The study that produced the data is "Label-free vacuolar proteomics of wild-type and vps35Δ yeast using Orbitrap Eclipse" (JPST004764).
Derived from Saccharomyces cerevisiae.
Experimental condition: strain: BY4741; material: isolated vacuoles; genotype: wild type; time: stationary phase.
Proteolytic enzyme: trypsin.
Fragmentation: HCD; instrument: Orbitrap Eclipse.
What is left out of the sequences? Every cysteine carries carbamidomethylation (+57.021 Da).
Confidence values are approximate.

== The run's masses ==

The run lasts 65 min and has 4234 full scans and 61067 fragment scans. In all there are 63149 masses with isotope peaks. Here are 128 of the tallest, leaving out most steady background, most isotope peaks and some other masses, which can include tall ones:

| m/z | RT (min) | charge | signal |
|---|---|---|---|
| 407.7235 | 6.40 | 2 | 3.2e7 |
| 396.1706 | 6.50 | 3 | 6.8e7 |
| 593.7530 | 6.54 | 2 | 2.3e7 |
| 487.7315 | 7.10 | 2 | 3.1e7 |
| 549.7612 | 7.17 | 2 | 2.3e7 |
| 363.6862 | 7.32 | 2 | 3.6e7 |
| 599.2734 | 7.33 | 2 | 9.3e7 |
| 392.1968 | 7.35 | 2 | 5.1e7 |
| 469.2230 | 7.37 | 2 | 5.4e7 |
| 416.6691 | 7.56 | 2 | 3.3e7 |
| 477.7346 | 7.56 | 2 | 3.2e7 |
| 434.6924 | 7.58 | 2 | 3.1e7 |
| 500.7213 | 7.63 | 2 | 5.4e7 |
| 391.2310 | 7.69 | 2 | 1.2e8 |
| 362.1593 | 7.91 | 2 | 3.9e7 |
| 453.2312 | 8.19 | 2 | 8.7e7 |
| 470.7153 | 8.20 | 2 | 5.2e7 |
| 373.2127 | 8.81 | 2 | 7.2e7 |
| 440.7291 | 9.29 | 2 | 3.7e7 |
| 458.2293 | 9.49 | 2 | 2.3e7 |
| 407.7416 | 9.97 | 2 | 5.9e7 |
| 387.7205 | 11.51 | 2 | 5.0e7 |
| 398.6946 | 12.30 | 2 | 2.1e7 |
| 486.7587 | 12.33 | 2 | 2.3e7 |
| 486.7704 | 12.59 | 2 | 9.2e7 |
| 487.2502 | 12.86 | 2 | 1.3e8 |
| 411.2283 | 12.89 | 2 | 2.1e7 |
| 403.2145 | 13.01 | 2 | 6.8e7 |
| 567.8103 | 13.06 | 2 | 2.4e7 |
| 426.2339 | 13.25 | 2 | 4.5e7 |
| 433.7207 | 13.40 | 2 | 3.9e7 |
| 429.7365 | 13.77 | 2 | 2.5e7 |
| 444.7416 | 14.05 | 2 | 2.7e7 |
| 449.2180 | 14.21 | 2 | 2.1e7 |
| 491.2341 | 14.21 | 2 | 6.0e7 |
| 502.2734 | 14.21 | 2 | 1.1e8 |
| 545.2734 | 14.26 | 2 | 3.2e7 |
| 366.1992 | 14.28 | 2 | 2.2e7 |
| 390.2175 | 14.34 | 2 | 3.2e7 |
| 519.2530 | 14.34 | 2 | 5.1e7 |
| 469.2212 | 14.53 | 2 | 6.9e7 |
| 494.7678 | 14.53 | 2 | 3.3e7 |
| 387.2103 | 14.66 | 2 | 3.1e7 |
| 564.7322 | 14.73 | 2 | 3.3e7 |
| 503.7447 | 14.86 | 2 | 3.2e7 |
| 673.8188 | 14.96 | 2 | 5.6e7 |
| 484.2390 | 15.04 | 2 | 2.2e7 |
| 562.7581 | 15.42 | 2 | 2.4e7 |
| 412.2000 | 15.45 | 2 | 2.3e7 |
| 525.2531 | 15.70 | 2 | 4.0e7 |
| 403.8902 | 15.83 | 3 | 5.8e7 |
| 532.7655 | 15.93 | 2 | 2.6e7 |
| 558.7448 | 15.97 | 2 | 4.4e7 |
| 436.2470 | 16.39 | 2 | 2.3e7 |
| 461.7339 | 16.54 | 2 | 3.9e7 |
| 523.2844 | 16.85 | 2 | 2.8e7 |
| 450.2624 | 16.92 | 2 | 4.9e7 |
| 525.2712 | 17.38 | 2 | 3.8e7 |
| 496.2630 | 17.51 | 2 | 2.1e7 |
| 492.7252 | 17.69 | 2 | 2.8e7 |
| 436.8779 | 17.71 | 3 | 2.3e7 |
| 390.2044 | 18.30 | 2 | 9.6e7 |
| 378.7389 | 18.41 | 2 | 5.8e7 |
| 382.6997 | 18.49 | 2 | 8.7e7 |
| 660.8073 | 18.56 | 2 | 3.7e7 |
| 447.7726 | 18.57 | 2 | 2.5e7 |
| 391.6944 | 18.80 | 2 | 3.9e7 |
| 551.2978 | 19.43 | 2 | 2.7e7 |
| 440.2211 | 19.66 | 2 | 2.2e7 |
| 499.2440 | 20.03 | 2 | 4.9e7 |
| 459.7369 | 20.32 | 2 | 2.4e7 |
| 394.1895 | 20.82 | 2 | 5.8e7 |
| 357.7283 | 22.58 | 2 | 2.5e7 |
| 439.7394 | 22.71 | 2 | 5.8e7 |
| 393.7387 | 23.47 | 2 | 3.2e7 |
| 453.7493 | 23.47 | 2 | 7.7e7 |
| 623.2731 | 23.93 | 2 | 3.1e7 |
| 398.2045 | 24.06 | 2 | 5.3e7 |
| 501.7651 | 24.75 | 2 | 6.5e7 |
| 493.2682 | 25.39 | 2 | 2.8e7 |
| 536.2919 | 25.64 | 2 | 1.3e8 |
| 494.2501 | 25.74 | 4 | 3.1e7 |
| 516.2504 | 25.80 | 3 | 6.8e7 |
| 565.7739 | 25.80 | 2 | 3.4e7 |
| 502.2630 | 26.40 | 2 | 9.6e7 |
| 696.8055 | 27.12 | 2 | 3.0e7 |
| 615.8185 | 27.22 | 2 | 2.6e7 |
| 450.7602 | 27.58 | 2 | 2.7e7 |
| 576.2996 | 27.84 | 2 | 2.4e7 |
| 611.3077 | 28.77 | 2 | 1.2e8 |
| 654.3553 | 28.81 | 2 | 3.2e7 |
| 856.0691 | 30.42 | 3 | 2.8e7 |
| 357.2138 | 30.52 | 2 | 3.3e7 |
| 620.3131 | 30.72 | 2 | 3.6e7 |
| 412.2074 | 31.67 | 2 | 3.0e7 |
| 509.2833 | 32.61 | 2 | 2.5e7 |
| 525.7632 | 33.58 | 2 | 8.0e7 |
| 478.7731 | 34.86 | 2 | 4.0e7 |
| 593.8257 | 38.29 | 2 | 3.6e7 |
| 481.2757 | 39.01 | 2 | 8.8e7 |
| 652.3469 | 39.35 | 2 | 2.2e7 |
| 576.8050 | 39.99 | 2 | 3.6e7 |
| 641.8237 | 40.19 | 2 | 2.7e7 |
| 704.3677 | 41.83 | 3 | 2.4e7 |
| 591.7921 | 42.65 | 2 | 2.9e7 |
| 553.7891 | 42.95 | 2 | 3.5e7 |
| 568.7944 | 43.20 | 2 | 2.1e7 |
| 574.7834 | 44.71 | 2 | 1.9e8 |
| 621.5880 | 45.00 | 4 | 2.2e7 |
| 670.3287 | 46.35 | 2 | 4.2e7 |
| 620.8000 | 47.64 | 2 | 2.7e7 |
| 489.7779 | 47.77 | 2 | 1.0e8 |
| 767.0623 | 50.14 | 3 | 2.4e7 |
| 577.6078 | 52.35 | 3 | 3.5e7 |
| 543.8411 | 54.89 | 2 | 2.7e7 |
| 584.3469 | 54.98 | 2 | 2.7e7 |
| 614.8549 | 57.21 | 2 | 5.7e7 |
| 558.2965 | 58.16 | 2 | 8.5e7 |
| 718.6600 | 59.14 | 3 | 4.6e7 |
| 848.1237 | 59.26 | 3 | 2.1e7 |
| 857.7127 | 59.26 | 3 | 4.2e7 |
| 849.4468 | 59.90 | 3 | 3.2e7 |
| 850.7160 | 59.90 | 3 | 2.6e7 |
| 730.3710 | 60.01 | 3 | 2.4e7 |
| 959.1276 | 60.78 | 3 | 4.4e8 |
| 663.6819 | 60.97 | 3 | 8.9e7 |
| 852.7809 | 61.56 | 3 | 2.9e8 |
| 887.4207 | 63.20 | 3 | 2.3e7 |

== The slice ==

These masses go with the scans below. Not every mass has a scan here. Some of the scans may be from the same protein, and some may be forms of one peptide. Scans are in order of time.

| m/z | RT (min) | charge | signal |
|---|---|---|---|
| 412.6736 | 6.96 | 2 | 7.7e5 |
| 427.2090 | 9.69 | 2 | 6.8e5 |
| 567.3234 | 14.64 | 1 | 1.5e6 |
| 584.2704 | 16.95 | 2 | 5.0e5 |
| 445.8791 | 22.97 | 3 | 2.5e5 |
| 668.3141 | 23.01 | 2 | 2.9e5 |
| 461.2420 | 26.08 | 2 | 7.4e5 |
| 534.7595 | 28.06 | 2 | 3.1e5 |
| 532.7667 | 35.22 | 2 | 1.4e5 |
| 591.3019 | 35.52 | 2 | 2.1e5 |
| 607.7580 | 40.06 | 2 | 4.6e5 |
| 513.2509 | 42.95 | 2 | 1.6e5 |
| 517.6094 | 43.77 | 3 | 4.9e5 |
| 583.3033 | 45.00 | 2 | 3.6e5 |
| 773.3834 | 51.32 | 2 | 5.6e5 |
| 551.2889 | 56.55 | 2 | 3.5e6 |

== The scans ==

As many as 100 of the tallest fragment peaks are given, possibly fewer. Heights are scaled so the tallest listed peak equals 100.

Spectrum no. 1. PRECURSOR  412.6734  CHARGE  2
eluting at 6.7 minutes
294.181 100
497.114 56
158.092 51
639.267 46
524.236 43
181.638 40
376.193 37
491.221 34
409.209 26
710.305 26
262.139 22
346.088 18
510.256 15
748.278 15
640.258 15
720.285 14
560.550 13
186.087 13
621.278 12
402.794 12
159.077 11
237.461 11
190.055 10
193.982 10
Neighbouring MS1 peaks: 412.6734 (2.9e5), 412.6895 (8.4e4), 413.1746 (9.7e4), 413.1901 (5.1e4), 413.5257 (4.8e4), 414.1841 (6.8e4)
Proposed peptide: NADDDFK - firm, 99%
Ion assignments: a2 = 158.092 | b2 = 186.087 | y2 = 294.181 | internal-DDD = 346.088 | y3 = 409.209 | y4 = 524.236 | y5 = 639.267 | y6 = 710.305

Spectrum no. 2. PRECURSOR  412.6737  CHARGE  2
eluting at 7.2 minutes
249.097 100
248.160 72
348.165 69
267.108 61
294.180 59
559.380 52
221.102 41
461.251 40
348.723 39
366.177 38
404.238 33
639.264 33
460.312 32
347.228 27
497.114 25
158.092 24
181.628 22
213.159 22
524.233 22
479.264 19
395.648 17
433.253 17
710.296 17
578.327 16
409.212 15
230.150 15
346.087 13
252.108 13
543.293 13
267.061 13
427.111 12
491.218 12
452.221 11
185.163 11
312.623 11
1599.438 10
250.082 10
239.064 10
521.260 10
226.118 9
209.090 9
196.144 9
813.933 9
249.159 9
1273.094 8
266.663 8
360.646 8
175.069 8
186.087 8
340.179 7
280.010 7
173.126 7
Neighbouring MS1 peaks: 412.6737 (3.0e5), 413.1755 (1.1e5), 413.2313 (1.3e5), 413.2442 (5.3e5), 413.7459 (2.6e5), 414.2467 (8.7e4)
The same precursor as scan 1 and at about the same time. The peaks in common include that scan's b2, y2, y3, y4, y5 and y6.
Proposed peptide: NADDDFK - good, 85%
Ion assignments: a2 = 158.092 | b2 = 186.087 | y2 = 294.180 | y3 = 409.212 | y4 = 524.233 | y5 = 639.264 | y6 = 710.296

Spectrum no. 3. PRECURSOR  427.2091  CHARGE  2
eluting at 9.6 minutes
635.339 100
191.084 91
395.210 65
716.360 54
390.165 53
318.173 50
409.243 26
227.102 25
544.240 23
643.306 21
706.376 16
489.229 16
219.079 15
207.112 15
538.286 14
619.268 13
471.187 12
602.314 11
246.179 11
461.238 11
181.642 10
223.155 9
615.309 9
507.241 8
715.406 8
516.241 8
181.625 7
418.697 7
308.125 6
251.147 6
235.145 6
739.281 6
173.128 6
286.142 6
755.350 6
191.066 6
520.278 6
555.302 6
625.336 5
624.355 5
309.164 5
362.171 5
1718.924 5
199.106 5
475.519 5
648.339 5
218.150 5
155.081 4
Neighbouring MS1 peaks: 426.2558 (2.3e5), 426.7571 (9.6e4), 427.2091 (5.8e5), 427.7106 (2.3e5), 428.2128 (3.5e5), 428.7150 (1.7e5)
Proposed peptide: M[+15.9949]APEYVK - firm, 99%
Ion assignments: b2-64 = 155.081 | a2 = 191.084 | internal-PE-28 = 199.106 | b2 = 219.079 | internal-PE = 227.102 | y2 = 246.179 | y5-18(2+) = 309.164 | y5(2+) = 318.173 | internal-PEY = 390.165 | precursor-64(2+) = 395.210 | y3 = 409.243 | precursor-17(2+) = 418.697 | internal-PEYV = 489.229 | y4-18 = 520.278 | y4 = 538.286 | b5-64 = 544.240 | y5 = 635.339 | b6-64 = 643.306 | y6 = 706.376

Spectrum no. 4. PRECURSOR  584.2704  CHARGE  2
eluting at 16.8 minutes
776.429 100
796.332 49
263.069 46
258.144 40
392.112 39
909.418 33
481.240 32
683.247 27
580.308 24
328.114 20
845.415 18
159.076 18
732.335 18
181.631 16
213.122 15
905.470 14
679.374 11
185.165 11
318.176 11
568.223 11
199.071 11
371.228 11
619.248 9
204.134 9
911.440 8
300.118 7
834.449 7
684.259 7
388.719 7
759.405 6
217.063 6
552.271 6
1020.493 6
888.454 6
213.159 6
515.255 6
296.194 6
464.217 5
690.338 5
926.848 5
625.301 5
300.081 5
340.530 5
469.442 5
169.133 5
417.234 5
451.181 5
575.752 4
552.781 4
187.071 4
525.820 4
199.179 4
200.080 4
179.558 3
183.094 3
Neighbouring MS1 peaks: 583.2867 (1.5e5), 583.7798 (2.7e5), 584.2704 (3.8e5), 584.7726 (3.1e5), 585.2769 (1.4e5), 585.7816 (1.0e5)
Proposed peptide: M[+15.9949]DEPVVYNGK - firm, 99%
Ion assignments: b2-64 = 199.071 | y2 = 204.134 | b2 = 263.069 | internal-PVV = 296.194 | y3 = 318.176 | b3-64 = 328.114 | y7(2+) = 388.719 | b3 = 392.112 | y4-17 = 464.217 | y4 = 481.240 | precursor-64(2+) = 552.271 | precursor-17(2+) = 575.752 | y5 = 580.308 | y6 = 679.374 | y7-17 = 759.405 | y7 = 776.429 | y8 = 905.470 | y9 = 1020.493

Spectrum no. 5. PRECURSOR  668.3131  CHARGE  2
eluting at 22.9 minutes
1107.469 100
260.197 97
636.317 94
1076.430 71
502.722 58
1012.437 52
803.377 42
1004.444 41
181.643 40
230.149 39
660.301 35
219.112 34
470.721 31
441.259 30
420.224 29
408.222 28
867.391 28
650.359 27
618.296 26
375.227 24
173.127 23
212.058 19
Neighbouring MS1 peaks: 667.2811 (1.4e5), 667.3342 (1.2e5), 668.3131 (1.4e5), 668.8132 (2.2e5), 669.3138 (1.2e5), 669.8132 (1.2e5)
Proposed peptide: FAIHDM[+15.9949]TEDLK - firm, 99%
Ion assignments: b2 = 219.112 | y2 = 260.197 | y3 = 375.227 | y8-64(2+) = 470.721 | y8(2+) = 502.722 | precursor-64(2+) = 636.317 | y7-64 = 803.377 | y7 = 867.391 | y8 = 1004.444 | b9-64 = 1012.437 | b9 = 1076.430

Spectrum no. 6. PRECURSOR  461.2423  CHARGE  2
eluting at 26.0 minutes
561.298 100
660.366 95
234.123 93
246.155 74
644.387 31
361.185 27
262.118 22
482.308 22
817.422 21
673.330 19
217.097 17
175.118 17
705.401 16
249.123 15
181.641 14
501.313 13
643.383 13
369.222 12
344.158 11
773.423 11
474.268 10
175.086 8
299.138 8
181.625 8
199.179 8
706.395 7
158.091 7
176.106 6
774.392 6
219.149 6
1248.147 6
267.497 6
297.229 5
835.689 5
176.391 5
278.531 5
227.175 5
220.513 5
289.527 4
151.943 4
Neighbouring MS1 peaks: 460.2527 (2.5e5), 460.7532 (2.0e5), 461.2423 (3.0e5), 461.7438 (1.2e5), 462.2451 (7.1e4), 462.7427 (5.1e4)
Proposed peptide: NFVSIDAR - firm, 99%
Ion assignments: y1-17 = 158.091 | y1 = 175.118 | a2 = 234.123 | y2 = 246.155 | b2 = 262.118 | b3-17 = 344.158 | b3 = 361.185 | y4 = 474.268 | b5 = 561.298 | y6 = 660.366

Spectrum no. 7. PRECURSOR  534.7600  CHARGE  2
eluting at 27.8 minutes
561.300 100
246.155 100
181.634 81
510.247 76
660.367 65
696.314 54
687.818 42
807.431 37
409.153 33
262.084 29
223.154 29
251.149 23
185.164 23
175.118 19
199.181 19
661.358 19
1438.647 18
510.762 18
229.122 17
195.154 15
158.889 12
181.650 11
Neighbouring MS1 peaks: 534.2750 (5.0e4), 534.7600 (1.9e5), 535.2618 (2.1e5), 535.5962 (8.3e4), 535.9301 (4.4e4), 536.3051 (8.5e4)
Relative to scan 6, this peptide measures about 147.04 Da heavier. Recurring here: that scan's y1, y2 and y6. Shifted by that mass: scan 6's b2 to 409.153 (b3 here).
Proposed peptide: M[+15.9949]NFVSIDAR - firm, 99%
Ion assignments: y1 = 175.118 | y4-17(2+) = 229.122 | y2 = 246.155 | b2 = 262.084 | b3 = 409.153 | y5 = 561.300 | y6 = 660.367 | y7 = 807.431

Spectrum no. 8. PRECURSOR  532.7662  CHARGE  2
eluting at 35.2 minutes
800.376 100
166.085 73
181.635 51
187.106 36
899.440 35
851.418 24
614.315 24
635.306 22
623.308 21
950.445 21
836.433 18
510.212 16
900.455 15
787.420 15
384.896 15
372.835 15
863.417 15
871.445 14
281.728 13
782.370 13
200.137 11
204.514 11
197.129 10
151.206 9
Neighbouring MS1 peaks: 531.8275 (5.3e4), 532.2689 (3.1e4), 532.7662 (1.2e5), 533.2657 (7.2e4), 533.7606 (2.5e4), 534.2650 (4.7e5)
Proposed peptide: KADIADADVF - fair, 75%
Ion assignments: y1 = 166.085 | b2 = 200.137 | b6 = 614.315 | b8-18 = 782.370 | b8 = 800.376 | a9 = 871.445 | b9 = 899.440

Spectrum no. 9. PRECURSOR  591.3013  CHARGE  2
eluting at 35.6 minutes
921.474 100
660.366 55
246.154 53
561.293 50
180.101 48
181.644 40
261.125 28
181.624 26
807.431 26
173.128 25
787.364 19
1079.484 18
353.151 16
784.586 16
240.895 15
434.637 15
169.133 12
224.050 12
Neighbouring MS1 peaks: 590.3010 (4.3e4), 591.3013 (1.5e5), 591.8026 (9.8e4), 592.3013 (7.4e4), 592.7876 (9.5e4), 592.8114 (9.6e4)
Relative to scan 7, the neutral mass is about 113.08 Da heavier. Recurring here: that scan's y2, y5, y6 and y7.
Proposed peptide: LM[+15.9949]NFVSIDAR - firm, 99%
Ion assignments: y2 = 246.154 | b2 = 261.125 | y5 = 561.293 | y6 = 660.366 | y7 = 807.431 | y8 = 921.474

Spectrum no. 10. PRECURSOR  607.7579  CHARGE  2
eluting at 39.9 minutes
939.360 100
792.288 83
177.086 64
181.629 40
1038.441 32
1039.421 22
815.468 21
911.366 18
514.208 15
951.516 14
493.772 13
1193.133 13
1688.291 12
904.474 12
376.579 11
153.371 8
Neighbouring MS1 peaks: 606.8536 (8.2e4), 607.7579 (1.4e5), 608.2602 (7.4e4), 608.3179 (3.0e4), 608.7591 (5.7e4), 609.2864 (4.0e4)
Proposed peptide: HFNDYDFVSA - good, 85%
Ion assignments: y2 = 177.086 | b4 = 514.208 | b6 = 792.288 | a7 = 911.366 | b7 = 939.360 | b8 = 1038.441

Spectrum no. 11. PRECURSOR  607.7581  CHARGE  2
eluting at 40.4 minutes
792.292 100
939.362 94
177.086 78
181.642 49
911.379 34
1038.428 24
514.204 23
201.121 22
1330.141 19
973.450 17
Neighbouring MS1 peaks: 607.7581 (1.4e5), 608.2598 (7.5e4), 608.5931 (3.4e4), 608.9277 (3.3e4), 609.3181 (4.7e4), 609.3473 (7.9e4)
Same precursor as scan 10 and at about the same time. The peaks in common include that scan's b4, b6, b7, b8 and y2.
Proposed peptide: HFNDYDFVSA - good, 90%
Ion assignments: y2 = 177.086 | b4 = 514.204 | b6 = 792.292 | b7 = 939.362 | b8 = 1038.428

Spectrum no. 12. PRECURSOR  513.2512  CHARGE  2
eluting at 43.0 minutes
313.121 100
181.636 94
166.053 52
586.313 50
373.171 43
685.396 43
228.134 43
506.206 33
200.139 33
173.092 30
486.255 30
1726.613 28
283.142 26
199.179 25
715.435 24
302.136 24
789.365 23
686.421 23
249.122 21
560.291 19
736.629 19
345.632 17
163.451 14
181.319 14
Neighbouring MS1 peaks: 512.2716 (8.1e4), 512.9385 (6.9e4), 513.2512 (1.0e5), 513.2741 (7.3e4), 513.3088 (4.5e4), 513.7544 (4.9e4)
Proposed peptide: TAEAIVQFM[+15.9949] - firm, 99%
Ion assignments: y1 = 166.053 | b2 = 173.092 | y2-64 = 249.122 | b3 = 302.136 | y2 = 313.121 | b4 = 373.171 | b5 = 486.255

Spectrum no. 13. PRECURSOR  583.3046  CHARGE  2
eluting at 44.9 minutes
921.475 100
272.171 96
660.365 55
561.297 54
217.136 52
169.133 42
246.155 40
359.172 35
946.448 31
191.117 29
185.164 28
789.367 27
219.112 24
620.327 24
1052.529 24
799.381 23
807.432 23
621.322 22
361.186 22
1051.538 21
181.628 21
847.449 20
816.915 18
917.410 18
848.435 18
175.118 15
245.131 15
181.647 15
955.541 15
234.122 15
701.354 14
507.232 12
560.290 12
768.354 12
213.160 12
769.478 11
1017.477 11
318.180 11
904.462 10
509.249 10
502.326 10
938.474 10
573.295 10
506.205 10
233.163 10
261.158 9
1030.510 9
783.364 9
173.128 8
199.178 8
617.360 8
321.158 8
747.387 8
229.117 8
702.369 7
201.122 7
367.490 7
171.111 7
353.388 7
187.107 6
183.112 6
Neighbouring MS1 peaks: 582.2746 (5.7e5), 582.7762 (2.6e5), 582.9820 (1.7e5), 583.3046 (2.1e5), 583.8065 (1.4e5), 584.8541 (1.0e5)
Relative to scan 9, the neutral mass is about 15.99 Da lighter. Shared peaks include that scan's y2, y5, y6, y7 and y8. Moved by the same mass: that scan's b2 to 245.131.
Proposed peptide: LMNFVSIDAR - firm, 99%
Ion assignments: y1 = 175.118 | a2 = 217.136 | b2 = 245.131 | y2 = 246.155 | b3 = 359.172 | y3 = 361.186 | y5 = 561.297 | y6 = 660.365 | y7 = 807.432 | y8 = 921.475

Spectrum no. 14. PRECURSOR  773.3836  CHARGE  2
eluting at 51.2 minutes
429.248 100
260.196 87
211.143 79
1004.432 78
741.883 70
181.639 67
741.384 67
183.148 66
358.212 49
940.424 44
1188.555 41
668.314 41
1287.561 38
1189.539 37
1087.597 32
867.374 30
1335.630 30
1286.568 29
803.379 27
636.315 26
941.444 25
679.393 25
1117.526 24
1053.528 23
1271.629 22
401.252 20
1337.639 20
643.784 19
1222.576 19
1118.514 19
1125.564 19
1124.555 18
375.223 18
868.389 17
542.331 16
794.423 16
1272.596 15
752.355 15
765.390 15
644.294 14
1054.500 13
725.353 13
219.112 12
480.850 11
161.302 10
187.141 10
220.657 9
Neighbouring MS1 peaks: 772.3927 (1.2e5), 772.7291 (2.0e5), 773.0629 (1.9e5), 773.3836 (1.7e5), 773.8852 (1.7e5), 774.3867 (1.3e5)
Against scan 5, this peptide measures about 210.14 Da heavier. Recurring here: scan 5's y2, y3, y7 and y8. Shifted by that mass: that scan's b2 to 429.248 (b4 here), b9 to 1286.568 (b11 here).
Proposed peptide: PLFAIHDM[+15.9949]TEDLK - firm, 99%
Ion assignments: a2 = 183.148 | b2 = 211.143 | internal-FA = 219.112 | y2 = 260.196 | b3 = 358.212 | y3 = 375.223 | a4 = 401.252 | b4 = 429.248 | b5 = 542.331 | y11-64(2+) = 636.315 | b11(2+) = 643.784 | y11(2+) = 668.314 | b6 = 679.393 | precursor-64(2+) = 741.384 | precursor-64(2+) iso1 = 741.883 | y6 = 752.355 | b7 = 794.423 | y7-64 = 803.379 | y7 = 867.374 | b8 = 941.444 | y8 = 1004.432 | y9 = 1117.526 | y10-64 = 1124.555 | y10-64 iso1 = 1125.564 | y10 = 1188.555 | b11-64 = 1222.576 | y11-64 = 1271.629 | b11 = 1286.568 | b11 iso1 = 1287.561 | y11 = 1335.630

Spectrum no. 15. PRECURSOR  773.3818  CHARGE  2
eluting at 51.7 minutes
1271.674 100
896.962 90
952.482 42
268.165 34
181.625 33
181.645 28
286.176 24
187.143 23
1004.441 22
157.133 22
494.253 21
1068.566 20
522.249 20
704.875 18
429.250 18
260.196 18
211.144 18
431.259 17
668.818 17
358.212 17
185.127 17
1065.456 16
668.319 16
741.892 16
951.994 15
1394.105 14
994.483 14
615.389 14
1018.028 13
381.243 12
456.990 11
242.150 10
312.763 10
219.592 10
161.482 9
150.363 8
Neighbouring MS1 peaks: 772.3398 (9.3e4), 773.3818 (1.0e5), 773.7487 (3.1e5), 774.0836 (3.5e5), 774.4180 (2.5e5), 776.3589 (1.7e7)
The same precursor as scan 14 and at about the same time. The peaks in common include scan 14's b2, b3, b4, y2, y8 and y11(2+).
Proposed peptide: PLFAIHDM[+15.9949]TEDLK - fair, 70%
Ion assignments: b2 = 211.144 | y2 = 260.196 | b3 = 358.212 | b4 = 429.250 | y11(2+) = 668.319 | y11(2+) iso1 = 668.818 | y8 = 1004.441

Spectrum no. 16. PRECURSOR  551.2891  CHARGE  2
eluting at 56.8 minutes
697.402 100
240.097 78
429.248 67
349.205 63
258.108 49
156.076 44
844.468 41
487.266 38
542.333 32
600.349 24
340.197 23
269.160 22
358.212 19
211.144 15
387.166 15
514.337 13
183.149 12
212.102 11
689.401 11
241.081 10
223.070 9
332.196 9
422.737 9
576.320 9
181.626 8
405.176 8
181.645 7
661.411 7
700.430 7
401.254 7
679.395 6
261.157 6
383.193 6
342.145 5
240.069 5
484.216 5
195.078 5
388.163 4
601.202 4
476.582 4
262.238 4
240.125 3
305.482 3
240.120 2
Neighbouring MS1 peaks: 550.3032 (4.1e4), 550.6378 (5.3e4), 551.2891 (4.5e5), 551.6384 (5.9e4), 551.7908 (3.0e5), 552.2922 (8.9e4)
Proposed peptide: EQFPLFAIH - firm, 99%
Ion assignments: y1 = 156.076 | internal-PL-28 = 183.149 | internal-PL = 211.144 | b2-18 = 240.097 | b2-17 = 241.081 | b2 = 258.108 | internal-LF = 261.157 | y2 = 269.160 | internal-LFA = 332.196 | y3 = 340.197 | y6(2+) = 349.205 | internal-FPL = 358.212 | b3-18 = 387.166 | b3 = 405.176 | y7(2+) = 422.737 | internal-PLFA = 429.248 | b4-18 = 484.216 | y4 = 487.266 | internal-PLFAI = 542.333 | y5 = 600.349 | y6 = 697.402 | y7 = 844.468

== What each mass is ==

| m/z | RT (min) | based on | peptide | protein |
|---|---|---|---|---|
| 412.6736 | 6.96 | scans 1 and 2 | NADDDFK | PDI1 |
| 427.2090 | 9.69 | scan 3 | M[+15.9949]APEYVK | PDI1 |
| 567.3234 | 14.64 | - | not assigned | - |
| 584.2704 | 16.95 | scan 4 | M[+15.9949]DEPVVYNGK | PDI1 |
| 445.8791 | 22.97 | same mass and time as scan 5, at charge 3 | FAIHDM[+15.9949]TEDLK | PDI1 |
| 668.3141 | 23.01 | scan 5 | FAIHDM[+15.9949]TEDLK | PDI1 |
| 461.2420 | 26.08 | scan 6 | NFVSIDAR | PDI1 |
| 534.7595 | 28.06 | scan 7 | M[+15.9949]NFVSIDAR | PDI1 |
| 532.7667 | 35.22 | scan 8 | KADIADADVF (uncertain) | PDI1, if the peptide is right |
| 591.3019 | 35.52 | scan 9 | LM[+15.9949]NFVSIDAR | PDI1 |
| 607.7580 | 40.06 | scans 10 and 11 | HFNDYDFVSA | PDI1 |
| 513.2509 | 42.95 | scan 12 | TAEAIVQFM[+15.9949] | PDI1 |
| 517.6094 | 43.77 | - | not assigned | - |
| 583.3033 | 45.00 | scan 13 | LMNFVSIDAR | PDI1 |
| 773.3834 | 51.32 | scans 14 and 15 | PLFAIHDM[+15.9949]TEDLK | PDI1 |
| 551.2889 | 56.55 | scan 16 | EQFPLFAIH | PDI1 (or a close relative) |

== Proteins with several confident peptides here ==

- Scans 1, 2, 3, 4, 5, 6, 7, 9, 10, 11, 12, 13, 14 and 16: 11 peptides of Protein disulfide-isomerase (PDI1, P17967). These scans cover residues 67-73, 127-135, 184-193, 195-201, 210-219, 287-296 and 309-324 of its 522 residues. 1 of the peptides could also come from a close relative. Scans 8 and 15 may belong here too.